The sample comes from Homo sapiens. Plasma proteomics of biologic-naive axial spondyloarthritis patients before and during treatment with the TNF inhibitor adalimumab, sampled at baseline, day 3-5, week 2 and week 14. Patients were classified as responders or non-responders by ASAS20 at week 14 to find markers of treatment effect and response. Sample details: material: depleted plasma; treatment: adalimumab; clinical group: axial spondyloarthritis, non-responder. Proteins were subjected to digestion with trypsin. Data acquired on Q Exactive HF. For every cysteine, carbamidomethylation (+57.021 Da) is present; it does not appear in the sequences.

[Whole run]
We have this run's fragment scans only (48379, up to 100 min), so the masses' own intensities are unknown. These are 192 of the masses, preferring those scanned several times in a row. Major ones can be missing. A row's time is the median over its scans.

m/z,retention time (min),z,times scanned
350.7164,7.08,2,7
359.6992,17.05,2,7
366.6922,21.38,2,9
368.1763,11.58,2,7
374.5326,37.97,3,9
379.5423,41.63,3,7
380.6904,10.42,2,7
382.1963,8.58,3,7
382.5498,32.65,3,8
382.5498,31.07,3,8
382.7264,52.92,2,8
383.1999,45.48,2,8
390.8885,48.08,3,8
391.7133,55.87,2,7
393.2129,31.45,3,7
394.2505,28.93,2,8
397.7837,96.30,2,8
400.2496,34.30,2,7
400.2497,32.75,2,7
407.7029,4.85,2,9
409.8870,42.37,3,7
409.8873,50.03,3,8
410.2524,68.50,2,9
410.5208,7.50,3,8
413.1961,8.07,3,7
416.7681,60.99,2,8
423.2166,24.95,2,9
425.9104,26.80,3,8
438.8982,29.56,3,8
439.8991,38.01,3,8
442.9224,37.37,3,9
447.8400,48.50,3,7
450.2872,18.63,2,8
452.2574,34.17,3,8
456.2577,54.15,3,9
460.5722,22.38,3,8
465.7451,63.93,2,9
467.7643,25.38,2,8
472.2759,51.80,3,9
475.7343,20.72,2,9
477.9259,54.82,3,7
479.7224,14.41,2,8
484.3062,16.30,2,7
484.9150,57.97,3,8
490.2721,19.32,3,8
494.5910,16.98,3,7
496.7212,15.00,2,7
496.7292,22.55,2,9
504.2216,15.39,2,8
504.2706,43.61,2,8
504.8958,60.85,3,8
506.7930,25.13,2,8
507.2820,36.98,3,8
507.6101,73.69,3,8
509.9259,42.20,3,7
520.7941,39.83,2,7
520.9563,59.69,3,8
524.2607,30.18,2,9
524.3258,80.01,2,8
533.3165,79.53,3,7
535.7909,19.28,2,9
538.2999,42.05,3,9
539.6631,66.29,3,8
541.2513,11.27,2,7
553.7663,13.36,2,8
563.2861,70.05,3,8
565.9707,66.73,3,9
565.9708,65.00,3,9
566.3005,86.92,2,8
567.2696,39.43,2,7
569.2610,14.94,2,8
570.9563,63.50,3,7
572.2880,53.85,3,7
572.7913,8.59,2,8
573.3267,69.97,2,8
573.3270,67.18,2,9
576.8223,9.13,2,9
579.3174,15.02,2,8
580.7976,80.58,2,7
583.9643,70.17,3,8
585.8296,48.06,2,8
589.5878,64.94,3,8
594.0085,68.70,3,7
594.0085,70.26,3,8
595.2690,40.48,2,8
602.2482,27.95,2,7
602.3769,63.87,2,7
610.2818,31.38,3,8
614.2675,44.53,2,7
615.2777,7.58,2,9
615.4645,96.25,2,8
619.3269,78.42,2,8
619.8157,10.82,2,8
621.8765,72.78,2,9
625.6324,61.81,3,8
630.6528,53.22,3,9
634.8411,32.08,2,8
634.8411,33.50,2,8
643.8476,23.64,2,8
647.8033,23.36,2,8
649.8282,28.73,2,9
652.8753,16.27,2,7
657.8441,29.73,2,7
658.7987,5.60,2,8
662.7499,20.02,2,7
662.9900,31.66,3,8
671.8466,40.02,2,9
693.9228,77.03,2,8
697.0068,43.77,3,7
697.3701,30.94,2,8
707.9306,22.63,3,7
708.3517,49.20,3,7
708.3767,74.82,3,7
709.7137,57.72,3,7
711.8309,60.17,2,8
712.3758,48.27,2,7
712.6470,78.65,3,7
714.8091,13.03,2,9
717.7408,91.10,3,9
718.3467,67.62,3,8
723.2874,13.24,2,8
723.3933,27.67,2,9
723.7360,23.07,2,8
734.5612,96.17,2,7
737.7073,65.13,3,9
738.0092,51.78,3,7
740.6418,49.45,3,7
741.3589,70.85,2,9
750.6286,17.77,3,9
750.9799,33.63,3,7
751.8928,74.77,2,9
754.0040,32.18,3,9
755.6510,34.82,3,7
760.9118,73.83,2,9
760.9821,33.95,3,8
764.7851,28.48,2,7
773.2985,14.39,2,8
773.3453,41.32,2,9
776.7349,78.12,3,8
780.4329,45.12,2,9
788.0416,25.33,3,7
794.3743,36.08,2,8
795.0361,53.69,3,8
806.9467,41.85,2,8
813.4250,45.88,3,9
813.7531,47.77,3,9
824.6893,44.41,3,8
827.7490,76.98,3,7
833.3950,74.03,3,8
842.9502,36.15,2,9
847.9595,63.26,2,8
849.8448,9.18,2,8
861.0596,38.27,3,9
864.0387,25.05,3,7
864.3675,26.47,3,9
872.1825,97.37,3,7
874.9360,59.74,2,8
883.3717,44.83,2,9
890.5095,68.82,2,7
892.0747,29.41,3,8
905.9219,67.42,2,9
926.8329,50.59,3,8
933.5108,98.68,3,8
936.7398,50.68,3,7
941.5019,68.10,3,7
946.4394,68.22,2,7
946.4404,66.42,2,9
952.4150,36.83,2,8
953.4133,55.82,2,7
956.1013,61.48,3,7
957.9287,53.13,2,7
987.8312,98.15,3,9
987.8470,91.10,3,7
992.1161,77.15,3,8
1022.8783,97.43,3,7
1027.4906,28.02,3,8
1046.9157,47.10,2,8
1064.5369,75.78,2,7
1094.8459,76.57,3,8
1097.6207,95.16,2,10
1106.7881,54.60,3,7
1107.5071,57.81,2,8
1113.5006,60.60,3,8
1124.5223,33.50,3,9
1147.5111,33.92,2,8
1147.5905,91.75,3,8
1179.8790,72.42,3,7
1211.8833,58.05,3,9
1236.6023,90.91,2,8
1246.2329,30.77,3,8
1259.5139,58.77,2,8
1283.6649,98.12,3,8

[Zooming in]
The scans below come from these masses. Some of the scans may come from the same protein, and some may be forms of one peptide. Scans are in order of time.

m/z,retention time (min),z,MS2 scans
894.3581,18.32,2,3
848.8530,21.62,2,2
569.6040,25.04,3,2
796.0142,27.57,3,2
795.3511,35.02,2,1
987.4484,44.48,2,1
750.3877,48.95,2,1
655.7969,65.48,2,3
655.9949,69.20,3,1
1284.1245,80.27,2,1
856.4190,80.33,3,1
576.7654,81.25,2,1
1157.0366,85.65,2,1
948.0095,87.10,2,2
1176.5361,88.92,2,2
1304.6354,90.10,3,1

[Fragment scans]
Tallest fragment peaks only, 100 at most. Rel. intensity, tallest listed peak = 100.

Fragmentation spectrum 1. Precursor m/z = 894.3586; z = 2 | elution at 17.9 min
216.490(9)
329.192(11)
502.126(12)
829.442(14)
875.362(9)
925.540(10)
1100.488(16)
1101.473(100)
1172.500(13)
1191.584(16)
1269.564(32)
Fragment assignments: 329.192 [y3], 875.362 [y9], 1101.473 [y11], 1172.500 [y12], 1269.564 [y13], 502.126 [b4-17]
Best hit: ECDNPAPQ(deam)NGGASCPGR
P(correct): 55%
Next best: ECDNPAPQN(deam)GGASCPGR, 30%
Same sequence; the site is what is uncertain.
Protein: Complement component C8 alpha chain (C8A, P07357)

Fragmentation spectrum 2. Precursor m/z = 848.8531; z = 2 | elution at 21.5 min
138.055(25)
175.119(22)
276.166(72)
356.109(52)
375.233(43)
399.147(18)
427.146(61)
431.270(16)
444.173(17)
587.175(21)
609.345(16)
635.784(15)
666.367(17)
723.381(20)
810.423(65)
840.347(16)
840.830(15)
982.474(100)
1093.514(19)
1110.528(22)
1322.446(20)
Fragment assignments: 175.119 [y1], 276.166 [y2], 375.233 [y3], 609.345 [y5], 666.367 [y6], 723.381 [y7], 810.423 [y8], 982.474 [y10], 1110.528 [y11], 635.784 [y12^2+], 356.109 [b3], 427.146 [b4], 587.175 [b5], 840.347 [prec-17^2+]
Best hit: (pyro)-QEDACQGDSGGPHVTR
P(correct): 99%
Next best: none
Protein: Coagulation factor X (F10, P00742)

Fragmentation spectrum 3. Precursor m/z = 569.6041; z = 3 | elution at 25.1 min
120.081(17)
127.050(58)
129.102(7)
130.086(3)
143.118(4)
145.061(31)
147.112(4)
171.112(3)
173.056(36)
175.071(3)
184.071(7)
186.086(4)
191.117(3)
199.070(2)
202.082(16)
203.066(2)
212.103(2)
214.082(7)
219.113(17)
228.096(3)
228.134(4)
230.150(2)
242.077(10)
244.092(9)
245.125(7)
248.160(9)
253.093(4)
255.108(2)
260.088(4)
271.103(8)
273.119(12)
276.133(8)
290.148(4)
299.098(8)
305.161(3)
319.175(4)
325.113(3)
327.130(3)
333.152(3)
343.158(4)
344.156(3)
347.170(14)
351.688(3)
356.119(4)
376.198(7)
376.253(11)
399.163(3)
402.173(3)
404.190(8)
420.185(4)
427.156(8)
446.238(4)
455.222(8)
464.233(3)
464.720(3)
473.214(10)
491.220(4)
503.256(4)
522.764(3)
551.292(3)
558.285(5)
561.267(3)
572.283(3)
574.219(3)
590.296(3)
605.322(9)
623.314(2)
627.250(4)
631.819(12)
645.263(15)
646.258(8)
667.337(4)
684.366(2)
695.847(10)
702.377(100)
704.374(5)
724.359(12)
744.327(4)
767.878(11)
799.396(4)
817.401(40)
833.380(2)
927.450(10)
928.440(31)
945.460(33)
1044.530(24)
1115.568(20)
Fragment assignments: 147.112 [y1], 248.160 [y2], 376.253 [y3], 605.322 [y5], 702.377 [y6], 351.688 [y6^2+], 817.401 [y7], 945.460 [y8], 1044.530 [y9], 522.764 [y9^2+], 1115.568 [y10], 558.285 [y10^2+], 631.819 [y11^2+], 667.337 [y12^2+], 695.847 [y13^2+], 724.359 [y14^2+], 767.878 [y15^2+], 173.056 [b2], 260.088 [b3], 129.102 [y1-18], 130.086 [y1-17], 230.150 [y2-18], 684.366 [y6-18], 799.396 [y7-18], 927.450 [y8-18], 928.440 [y8-17], 464.233 [y8-18^2+], 464.720 [y8-17^2+], 623.314 [y11-17^2+], 242.077 [b3-18], 299.098 [b4-18], 356.119 [b5-18], 427.156 [b6-18], 574.219 [b7-18], 645.263 [b8-18], 744.327 [b9-18], 145.061 [a2], 143.118 [internal AV-28], 171.112 [internal AV], 175.071 [internal DS-28], 184.071 [internal SGG-18], 186.086 [internal GGA], 191.117 [internal AF-28], 202.082 [internal SGG], 203.066 [internal DS], 212.103 [internal PN], 219.113 [internal AF], 228.134 [internal VQ], 244.092 [internal QD], 273.119 [internal SGGA], 276.133 [internal GAF], 290.148 [internal AFA], 327.130 [internal DPN], 333.152 [internal GGAF], 343.158 [internal VQD], 347.170 [internal GAFA], 446.238 [internal FAVQ], 455.222 [internal PNDK], 120.081 [immonium F]
Best hit: GDSGGAFAVQDPNDKTK
P(correct): 99%
Next best: none
Protein: Complement C1s subcomponent (C1S, P09871)

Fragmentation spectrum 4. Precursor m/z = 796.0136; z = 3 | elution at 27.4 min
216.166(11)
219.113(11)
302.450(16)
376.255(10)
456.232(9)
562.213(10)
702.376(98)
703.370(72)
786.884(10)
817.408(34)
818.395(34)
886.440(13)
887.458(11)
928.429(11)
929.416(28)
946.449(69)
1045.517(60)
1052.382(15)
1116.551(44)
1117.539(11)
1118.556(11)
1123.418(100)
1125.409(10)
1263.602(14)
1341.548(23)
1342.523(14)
Fragment assignments: 376.255 [y3], 702.376 [y6], 817.408 [y7], 946.449 [y8], 1045.517 [y9], 1116.551 [y10], 1263.602 [y11], 1052.382 [b11], 1123.418 [b12], 562.213 [b12^2+], 928.429 [y8-18], 929.416 [y8-17], 219.113 [internal AF]
Best hit: GMDSCKGDSGGAFAVQ(deam)DPNDKTK
P(correct): 40%
Next best: GMDSCKGDSGGAFAVQDPN(deam)DKTK, 30%
Same sequence; the site is what is uncertain.
Protein: Complement C1s subcomponent (C1S, P09871), if the peptide is right

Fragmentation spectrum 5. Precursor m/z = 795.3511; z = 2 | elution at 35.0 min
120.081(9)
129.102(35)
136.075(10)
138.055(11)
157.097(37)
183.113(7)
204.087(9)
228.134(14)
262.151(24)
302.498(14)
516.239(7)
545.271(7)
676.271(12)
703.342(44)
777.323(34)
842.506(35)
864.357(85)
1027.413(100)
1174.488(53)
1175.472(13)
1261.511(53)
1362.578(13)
Fragment assignments: 516.239 [y5], 676.271 [y6], 777.323 [y7], 864.357 [y8], 1027.413 [y9], 1174.488 [y10], 1261.511 [y11], 1362.578 [y12], 157.097 [b2], 228.134 [b3], 545.271 [b6-18], 129.102 [a2], 120.081 [immonium F], 136.075 [immonium Y]
Best hit: VGATSFYSTCQSN(-nh3)GK
P(correct): 40%
Next best: VGATSFYSTCQ(-nh3)SNGK, 30%
Same sequence; the site is what is uncertain.
Protein: Complement C1s subcomponent (C1S, P09871), if the peptide is right

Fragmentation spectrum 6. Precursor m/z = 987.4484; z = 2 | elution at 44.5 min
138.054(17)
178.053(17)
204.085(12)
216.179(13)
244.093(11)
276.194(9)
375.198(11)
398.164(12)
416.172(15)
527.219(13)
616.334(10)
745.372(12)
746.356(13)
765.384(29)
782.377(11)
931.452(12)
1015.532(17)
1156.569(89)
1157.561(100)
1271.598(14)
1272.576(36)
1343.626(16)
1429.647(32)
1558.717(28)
Fragment assignments: 375.198 [y3], 616.334 [y5], 745.372 [y6], 931.452 [y7], 1156.569 [y9], 1271.598 [y10], 1429.647 [y12], 1558.717 [y13], 244.093 [b3], 416.172 [b5], 398.164 [b5-18], 527.219 [b6-18], 782.377 [internal PQWEQL]
Best hit: GGETAQ(deam)SADPQWEQLNNK
P(correct): 80%
Next best: GGETAQSADPQWEQLNNK via the M+1 peak, 10%; GGETAQSADPQ(deam)WEQLNNK, 5%
Protein: Heparin cofactor 2 (SERPIND1, P05546)

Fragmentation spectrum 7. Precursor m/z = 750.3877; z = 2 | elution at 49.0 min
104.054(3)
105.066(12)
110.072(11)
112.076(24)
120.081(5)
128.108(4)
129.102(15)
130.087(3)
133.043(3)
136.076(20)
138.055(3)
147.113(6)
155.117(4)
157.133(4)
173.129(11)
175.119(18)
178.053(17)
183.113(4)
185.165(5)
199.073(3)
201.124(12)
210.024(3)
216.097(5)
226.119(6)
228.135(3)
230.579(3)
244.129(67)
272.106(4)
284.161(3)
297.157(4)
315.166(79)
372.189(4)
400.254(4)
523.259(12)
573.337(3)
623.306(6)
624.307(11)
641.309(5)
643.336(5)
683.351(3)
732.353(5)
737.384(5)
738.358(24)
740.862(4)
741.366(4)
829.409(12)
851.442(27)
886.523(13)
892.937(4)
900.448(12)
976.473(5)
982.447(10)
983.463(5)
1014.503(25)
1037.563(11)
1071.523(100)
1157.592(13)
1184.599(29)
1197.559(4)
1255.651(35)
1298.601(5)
Fragment assignments: no assignments
Best hit: none found

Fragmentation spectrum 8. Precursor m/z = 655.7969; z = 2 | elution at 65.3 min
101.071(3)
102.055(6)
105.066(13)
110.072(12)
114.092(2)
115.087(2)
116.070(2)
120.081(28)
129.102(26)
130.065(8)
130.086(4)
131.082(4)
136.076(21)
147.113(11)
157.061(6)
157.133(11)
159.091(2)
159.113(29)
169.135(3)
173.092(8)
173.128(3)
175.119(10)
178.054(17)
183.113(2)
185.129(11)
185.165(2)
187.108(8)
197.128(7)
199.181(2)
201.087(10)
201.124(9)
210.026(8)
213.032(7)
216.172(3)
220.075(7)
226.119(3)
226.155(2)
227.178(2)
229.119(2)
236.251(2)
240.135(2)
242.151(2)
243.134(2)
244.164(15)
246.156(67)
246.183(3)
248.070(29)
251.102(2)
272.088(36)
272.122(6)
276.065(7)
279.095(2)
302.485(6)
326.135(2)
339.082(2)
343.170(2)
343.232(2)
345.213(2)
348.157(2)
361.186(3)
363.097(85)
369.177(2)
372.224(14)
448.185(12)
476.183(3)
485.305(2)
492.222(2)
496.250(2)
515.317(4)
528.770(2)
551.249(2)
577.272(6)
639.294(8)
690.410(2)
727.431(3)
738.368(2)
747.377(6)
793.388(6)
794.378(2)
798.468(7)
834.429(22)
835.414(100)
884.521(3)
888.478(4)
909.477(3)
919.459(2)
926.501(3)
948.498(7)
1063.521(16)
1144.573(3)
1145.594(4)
Fragment assignments: no assignments
Best hit: no confident match

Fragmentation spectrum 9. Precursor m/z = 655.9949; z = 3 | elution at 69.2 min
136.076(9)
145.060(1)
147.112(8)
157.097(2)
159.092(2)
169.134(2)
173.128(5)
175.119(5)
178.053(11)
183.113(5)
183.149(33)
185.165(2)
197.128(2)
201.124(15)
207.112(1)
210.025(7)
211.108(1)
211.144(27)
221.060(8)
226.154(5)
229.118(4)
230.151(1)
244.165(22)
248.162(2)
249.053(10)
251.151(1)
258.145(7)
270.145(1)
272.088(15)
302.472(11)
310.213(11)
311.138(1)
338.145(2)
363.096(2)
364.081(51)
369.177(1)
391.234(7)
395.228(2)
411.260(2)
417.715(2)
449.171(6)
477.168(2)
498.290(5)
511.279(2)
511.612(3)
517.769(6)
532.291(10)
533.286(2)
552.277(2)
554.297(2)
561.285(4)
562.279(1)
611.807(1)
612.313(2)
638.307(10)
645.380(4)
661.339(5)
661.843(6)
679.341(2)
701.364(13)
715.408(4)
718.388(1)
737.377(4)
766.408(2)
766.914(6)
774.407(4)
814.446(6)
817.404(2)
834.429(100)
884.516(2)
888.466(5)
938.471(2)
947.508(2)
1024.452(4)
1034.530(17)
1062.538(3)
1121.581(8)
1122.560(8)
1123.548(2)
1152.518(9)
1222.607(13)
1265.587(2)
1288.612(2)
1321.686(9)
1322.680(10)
Fragment assignments: 147.112 [y1], 244.165 [y2], 391.234 [y3], 554.297 [y4], 701.364 [y5], 814.446 [y6], 229.118 [b2], 679.341 [b6], 1024.452 [b9], 1152.518 [b10], 1265.587 [b11], 226.154 [y2-18], 211.108 [b2-18], 201.124 [a2], 136.076 [immonium Y]
Best hit: VQ(deam)EAHLTEDQIFYFPK
P(correct): 98%
Next best: none
Protein: Complement component C8 gamma chain (C8G, P07360)

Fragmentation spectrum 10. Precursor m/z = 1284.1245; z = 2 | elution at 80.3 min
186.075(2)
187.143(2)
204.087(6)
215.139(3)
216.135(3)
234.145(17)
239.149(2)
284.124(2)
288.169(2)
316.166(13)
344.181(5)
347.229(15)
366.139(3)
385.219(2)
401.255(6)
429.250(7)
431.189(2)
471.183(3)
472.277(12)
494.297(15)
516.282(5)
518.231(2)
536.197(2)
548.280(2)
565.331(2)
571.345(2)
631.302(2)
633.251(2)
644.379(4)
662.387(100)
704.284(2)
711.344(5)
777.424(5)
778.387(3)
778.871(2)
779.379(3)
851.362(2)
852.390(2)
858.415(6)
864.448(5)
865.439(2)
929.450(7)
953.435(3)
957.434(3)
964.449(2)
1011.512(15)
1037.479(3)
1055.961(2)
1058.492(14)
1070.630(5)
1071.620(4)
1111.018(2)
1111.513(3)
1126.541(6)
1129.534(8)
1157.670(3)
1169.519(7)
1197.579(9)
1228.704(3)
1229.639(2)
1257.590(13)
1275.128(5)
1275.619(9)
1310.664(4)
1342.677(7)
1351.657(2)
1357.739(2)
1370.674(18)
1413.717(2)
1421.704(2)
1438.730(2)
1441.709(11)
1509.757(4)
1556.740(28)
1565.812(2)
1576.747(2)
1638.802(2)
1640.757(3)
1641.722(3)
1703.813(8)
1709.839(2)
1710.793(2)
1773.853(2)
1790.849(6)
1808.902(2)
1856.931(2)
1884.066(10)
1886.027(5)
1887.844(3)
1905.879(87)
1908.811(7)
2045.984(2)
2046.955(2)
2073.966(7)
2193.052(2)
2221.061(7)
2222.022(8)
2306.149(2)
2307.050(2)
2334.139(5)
Fragment assignments: 234.145 [y2], 347.229 [y3], 494.297 [y4], 565.331 [y5], 662.387 [y6], 777.424 [y7], 864.448 [y8], 1011.512 [y9], 1126.541 [y10], 1197.579 [y11], 1310.664 [y12], 1438.730 [y13], 1509.757 [y14], 1638.802 [y15], 1709.839 [y16], 385.219 [b3], 548.280 [b4], 711.344 [b5], 858.415 [b6], 929.450 [b7], 1058.492 [b8], 1129.534 [b9], 1257.590 [b10], 1370.674 [b11], 1441.709 [b12], 1556.740 [b13], 778.871 [b13^2+], 1703.813 [b14], 1790.849 [b15], 1905.879 [b16], 953.435 [b16^2+], 2073.966 [b18], 1037.479 [b18^2+], 1111.018 [b19^2+], 216.135 [y2-18], 644.379 [y6-18], 1421.704 [y13-17], 239.149 [b2-17], 1111.513 [b9-18], 1887.844 [b16-18], 1342.677 [a11], 1413.717 [a12], 1275.128 [prec-18^2+], 1275.619 [prec-17^2+], 284.124 [internal DPA], 316.166 [internal PAF], 429.250 [internal PAFI], 431.189 [internal DPAF], 516.282 [internal PAFIS], 779.379 [b13^2+ M+1]
Best hit: VREYYFAEAQIADFSDPAFISK
P(correct): 99%
Next best: none
Protein: Heparin cofactor 2 (SERPIND1, P05546)

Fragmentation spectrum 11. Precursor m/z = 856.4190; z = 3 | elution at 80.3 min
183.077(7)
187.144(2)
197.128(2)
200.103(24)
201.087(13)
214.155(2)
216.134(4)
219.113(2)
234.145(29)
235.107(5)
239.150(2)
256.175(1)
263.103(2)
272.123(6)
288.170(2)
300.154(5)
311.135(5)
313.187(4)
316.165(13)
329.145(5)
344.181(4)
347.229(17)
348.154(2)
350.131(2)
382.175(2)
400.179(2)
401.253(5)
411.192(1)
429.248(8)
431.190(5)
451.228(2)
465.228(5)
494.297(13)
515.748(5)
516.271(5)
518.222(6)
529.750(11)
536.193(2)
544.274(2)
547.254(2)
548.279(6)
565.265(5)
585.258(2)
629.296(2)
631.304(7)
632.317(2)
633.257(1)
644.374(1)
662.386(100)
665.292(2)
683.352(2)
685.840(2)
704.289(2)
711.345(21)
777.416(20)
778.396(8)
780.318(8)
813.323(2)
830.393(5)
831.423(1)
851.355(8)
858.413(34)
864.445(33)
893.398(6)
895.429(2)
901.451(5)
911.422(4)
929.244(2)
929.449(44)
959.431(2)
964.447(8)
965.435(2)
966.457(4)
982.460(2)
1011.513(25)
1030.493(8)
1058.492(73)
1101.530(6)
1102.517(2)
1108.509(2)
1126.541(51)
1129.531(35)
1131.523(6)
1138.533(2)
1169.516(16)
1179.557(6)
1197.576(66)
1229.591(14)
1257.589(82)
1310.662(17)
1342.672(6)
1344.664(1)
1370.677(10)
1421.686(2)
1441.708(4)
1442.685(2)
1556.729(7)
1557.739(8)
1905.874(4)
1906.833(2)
Same neutral mass as scan 10, at another charge and at about the same time. The peaks in common include that scan's y4, y6, y7, y8, y9, y10, y11 and y12.
Fragment assignments: 234.145 [y2], 347.229 [y3], 494.297 [y4], 662.386 [y6], 777.416 [y7], 864.445 [y8], 1011.513 [y9], 1126.541 [y10], 1197.576 [y11], 1310.662 [y12], 256.175 [b2], 548.279 [b4], 711.345 [b5], 858.413 [b6], 929.449 [b7], 465.228 [b7^2+], 1058.492 [b8], 529.750 [b8^2+], 1129.531 [b9], 565.265 [b9^2+], 1257.589 [b10], 629.296 [b10^2+], 1370.677 [b11], 685.840 [b11^2+], 1441.708 [b12], 1556.729 [b13], 1905.874 [b16], 216.134 [y2-18], 644.374 [y6-18], 1179.557 [y11-18], 1421.686 [y13-17], 239.150 [b2-17], 683.352 [a5], 901.451 [a7], 1030.493 [a8], 1101.530 [a9], 1229.591 [a10], 1342.672 [a11], 183.077 [internal AE-18], 200.103 [internal AQ], 201.087 [internal AE], 219.113 [internal FA], 235.107 [internal FS], 263.103 [internal DF], 272.123 [internal AEA], 300.154 [internal IAD], 311.135 [internal EAQ-18], 313.187 [internal AQI], 316.165 [internal PAF], 329.145 [internal EAQ], 348.154 [internal FAE], 382.175 [internal YFA], 400.179 [internal AEAQ], 429.248 [internal PAFI], 431.190 [internal DPAF], 1557.739 [b13 M+1]
Best hit: VREYYFAEAQIADFSDPAFISK
P(correct): 99%
Next best: none
Protein: Heparin cofactor 2 (SERPIND1, P05546)

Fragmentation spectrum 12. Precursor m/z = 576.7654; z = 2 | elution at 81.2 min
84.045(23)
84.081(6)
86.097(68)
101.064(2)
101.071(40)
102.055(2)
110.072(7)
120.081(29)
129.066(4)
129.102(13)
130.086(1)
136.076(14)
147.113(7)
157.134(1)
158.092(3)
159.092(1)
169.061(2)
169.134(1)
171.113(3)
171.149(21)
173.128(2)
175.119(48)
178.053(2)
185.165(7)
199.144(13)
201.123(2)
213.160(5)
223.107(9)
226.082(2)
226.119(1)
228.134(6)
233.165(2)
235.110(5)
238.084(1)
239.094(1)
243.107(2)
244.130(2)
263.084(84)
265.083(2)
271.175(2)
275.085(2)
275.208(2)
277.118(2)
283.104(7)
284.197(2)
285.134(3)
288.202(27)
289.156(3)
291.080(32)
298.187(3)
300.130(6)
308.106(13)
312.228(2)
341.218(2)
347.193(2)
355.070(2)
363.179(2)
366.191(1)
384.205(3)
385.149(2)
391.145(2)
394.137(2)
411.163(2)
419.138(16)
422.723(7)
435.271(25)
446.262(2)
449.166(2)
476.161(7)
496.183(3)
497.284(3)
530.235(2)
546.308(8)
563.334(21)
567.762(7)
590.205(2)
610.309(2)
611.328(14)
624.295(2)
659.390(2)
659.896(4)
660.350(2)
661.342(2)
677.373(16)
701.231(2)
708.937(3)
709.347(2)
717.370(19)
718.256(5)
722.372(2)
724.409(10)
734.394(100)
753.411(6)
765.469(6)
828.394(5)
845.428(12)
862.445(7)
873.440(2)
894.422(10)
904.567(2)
Fragment assignments: no assignments
Best hit: unidentified
Some peaks fit a peptide that may have been co-isolated: HFVINLIGDFEVAEK/3 at m/z 577.64, with 147.113 [y1], 285.134 [b2], 347.193 [y3], 384.205 [b3], 446.262 [y4], 497.284 [b4], 611.328 [b5], 722.372 [y6], 724.409 [b6], 894.422 [y8]

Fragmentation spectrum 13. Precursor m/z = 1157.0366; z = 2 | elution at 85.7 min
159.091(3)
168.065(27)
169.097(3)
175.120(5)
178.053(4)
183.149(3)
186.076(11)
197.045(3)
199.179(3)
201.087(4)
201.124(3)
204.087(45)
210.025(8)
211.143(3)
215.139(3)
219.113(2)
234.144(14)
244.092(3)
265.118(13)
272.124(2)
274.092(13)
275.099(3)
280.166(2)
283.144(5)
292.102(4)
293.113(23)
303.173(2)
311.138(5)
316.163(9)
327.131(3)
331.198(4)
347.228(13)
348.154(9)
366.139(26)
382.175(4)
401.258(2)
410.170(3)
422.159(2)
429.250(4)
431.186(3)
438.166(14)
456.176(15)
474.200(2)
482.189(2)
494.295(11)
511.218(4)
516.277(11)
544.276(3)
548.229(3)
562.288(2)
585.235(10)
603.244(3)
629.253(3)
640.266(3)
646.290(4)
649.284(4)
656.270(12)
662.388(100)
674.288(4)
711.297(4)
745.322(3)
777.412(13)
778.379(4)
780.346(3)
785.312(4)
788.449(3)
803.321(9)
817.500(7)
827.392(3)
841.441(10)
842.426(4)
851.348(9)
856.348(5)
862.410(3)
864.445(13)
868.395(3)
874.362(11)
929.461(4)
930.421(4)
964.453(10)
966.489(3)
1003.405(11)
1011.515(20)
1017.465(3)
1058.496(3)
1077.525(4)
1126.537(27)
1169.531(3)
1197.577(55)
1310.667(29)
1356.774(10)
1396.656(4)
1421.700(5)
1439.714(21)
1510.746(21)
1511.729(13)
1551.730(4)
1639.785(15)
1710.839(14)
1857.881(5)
Relative to scan 10, the neutral mass is about 254.18 Da lighter. Shared peaks include scan 10's y4, y6, y7, y8, y9, y10, y11 and y12. Shifted by that mass: scan 10's b10 to 1003.405 (b8 here).
Fragment assignments: 234.144 [y2], 347.228 [y3], 494.295 [y4], 662.388 [y6], 777.412 [y7], 864.445 [y8], 1011.515 [y9], 1126.537 [y10], 1197.577 [y11], 1310.667 [y12], 1439.714 [y13], 1510.746 [y14], 1639.785 [y15], 1710.839 [y16], 1857.881 [y17], 293.113 [b2], 456.176 [b3], 603.244 [b4], 674.288 [b5], 803.321 [b6], 874.362 [b7], 1003.405 [b8], 1421.700 [y13-18], 275.099 [b2-18], 438.166 [b3-18], 585.235 [b4-18], 656.270 [b5-18], 785.312 [b6-18], 856.348 [b7-18], 265.118 [a2], 646.290 [a5], 169.097 [internal PA], 201.087 [internal AE], 201.124 [internal IS], 219.113 [internal FA], 272.124 [internal AEA], 283.144 [internal YF-28], 311.138 [internal YF], 316.163 [internal PAF], 327.131 [internal YY], 348.154 [internal FAE], 382.175 [internal YFA], 429.250 [internal PAFI], 474.200 [internal YYF], 511.218 [internal YFAE]
Best hit: EYYFAEAQ(deam)IADFSDPAFISK
P(correct): 99%
Next best: none
Protein: Heparin cofactor 2 (SERPIND1, P05546)

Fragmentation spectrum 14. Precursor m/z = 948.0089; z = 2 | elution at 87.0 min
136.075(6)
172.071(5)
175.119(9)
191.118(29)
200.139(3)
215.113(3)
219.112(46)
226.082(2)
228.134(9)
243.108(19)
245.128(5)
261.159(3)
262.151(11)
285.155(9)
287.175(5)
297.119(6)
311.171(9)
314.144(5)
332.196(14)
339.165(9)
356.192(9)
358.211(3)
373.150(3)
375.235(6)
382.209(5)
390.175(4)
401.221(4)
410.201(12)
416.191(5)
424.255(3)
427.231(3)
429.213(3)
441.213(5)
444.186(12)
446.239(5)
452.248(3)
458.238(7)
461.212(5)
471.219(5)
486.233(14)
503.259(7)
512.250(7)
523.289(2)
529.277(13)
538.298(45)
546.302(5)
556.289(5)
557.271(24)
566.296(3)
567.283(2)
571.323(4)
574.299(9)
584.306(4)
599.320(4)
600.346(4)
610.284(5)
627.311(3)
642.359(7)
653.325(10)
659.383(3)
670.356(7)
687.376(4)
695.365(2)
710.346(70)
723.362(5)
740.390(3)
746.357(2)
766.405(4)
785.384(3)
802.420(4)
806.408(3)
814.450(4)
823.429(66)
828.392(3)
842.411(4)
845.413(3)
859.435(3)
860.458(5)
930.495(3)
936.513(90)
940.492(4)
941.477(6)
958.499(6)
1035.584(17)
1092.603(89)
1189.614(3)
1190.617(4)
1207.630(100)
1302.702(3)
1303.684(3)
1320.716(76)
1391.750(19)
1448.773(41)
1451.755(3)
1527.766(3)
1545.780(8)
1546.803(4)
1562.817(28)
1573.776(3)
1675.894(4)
Fragment assignments: no assignments
Best hit: unidentified

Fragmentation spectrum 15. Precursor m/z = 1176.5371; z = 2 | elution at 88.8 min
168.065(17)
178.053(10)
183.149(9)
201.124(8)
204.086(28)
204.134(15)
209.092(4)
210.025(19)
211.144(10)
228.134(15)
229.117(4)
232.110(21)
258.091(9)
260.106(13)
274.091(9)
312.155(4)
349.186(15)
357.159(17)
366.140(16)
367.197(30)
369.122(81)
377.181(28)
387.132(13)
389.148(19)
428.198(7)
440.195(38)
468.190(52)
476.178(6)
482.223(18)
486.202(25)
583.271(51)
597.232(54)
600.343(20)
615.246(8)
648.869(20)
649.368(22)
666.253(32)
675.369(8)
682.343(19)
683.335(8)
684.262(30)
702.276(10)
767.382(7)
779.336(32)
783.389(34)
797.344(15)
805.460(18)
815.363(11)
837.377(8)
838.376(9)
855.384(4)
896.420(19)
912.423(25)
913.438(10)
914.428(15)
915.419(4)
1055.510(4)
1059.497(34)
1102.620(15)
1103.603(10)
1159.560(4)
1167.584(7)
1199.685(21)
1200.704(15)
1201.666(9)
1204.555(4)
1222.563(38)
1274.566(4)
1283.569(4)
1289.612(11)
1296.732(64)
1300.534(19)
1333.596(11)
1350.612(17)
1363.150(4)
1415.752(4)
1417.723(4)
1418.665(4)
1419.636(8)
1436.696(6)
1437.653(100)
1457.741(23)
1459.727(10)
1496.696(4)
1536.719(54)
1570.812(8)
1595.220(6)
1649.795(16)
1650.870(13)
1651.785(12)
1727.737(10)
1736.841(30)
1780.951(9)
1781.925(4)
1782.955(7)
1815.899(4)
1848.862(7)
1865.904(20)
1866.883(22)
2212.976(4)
Fragment assignments: 204.134 [y2], 367.197 [y3], 482.223 [y4], 583.271 [y5], 682.343 [y6], 783.389 [y7], 912.423 [y8], 1059.497 [y9], 1222.563 [y10], 1350.612 [y11], 1437.653 [y12], 1536.719 [y13], 1649.795 [y14], 1736.841 [y15], 1865.904 [y16], 387.132 [b3], 486.202 [b4], 615.246 [b5], 702.276 [b6], 815.363 [b7], 914.428 [b8], 349.186 [y3-18], 1204.555 [y10-18], 1333.596 [y11-17], 1419.636 [y12-18], 1848.862 [y16-17], 209.092 [b2-18], 369.122 [b3-18], 468.190 [b4-18], 597.232 [b5-18], 684.262 [b6-18], 797.344 [b7-18], 896.420 [b8-18], 1274.566 [b11-18], 201.124 [internal SL], 229.117 [internal VE], 232.110 [internal CV-28], 258.091 [internal PC], 260.106 [internal CV], 357.159 [internal PCV], 389.148 [internal CVE], 476.178 [internal CVES]
Best hit: EPCVESLVSQYFQ(deam)TVTDYGK via the M+1 peak
P(correct): 90%
Next best: none
Protein: Apolipoprotein A-II (APOA2, P02652)

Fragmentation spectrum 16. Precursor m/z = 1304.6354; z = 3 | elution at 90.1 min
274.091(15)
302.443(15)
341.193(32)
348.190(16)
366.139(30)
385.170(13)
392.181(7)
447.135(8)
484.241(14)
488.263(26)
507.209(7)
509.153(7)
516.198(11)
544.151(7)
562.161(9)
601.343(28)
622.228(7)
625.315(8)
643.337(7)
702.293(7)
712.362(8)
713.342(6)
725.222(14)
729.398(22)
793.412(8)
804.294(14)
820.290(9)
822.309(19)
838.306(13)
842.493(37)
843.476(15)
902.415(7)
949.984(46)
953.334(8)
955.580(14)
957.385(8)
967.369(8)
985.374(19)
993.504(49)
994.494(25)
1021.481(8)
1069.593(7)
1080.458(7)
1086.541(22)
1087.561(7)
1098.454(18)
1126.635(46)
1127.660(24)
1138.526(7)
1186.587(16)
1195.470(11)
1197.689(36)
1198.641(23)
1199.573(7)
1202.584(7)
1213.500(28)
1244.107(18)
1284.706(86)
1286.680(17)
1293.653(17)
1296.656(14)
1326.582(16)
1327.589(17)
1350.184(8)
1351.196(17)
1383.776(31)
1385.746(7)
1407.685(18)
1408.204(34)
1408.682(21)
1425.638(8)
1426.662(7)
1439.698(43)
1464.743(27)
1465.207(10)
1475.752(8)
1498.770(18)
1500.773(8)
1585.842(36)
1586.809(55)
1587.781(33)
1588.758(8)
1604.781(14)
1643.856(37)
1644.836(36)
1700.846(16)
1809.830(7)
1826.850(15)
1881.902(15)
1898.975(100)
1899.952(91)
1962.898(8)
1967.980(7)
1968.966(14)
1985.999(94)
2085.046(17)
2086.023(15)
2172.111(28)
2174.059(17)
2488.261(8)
Fragment assignments: 341.193 [y3], 488.263 [y4], 601.343 [y5], 729.398 [y6], 842.493 [y7], 955.580 [y8], 1126.635 [y10], 1197.689 [y11], 1284.706 [y12], 1383.776 [y13], 1585.842 [y15], 793.412 [y15^2+], 1700.846 [y16], 1898.975 [y18], 949.984 [y18^2+], 1985.999 [y19], 993.504 [y19^2+], 2085.046 [y20], 2172.111 [y21], 1086.541 [y21^2+], 1186.587 [y23^2+], 1244.107 [y24^2+], 1293.653 [y25^2+], 1350.184 [y26^2+], 1407.685 [y27^2+], 348.190 [b3], 822.309 [b7], 985.374 [b8], 1098.454 [b9], 1213.500 [b10], 1326.582 [b11], 1425.638 [b12], 1881.902 [y18-17], 1967.980 [y19-18], 1968.966 [y19-17], 804.294 [b7-18], 967.369 [b8-18], 1080.458 [b9-18], 1195.470 [b10-18], 1809.830 [b16-18], 957.385 [a8], 392.181 [internal DYI], 447.135 [internal SEDD], 507.209 [internal DDYI], 509.153 [internal DDDY], 1327.589 [b11 M+1]
Best hit: IFSEDDDYIDIVDSLSVSPTDSDVSAGNILQLFHGK
P(correct): 99%
Next best: none
Protein: Heparin cofactor 2 (SERPIND1, P05546)

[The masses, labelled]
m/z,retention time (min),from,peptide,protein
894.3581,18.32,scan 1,ECDNPAPQ(deam)NGGASCPGR (site uncertain),C8A
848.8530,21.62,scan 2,(pyro)-QEDACQGDSGGPHVTR,F10
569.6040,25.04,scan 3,GDSGGAFAVQDPNDKTK,C1S
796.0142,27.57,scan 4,GMDSCKGDSGGAFAVQ(deam)DPNDKTK (only a guess),"C1S, if the peptide is right"
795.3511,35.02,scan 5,VGATSFYSTCQSN(-nh3)GK (only a guess),"C1S, if the peptide is right"
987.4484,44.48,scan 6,GGETAQ(deam)SADPQWEQLNNK (modification uncertain),SERPIND1
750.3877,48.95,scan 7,unknown,-
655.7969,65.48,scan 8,unknown,-
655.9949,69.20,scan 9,VQ(deam)EAHLTEDQIFYFPK,C8G
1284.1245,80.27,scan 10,VREYYFAEAQIADFSDPAFISK,SERPIND1
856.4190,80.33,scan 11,VREYYFAEAQIADFSDPAFISK,SERPIND1
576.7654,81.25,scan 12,unknown,-
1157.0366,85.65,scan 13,EYYFAEAQ(deam)IADFSDPAFISK,SERPIND1
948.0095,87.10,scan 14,unknown,-
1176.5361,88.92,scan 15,EPCVESLVSQYFQ(deam)TVTDYGK via the M+1 peak,APOA2
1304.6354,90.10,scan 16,IFSEDDDYIDIVDSLSVSPTDSDVSAGNILQLFHGK,SERPIND1

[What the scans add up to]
- Scans 6, 10, 11, 13 and 16: 4 peptides of Heparin cofactor 2 (SERPIND1, P05546). These scans cover residues 31-48, 85-120 and 240-261 of its 499 residues.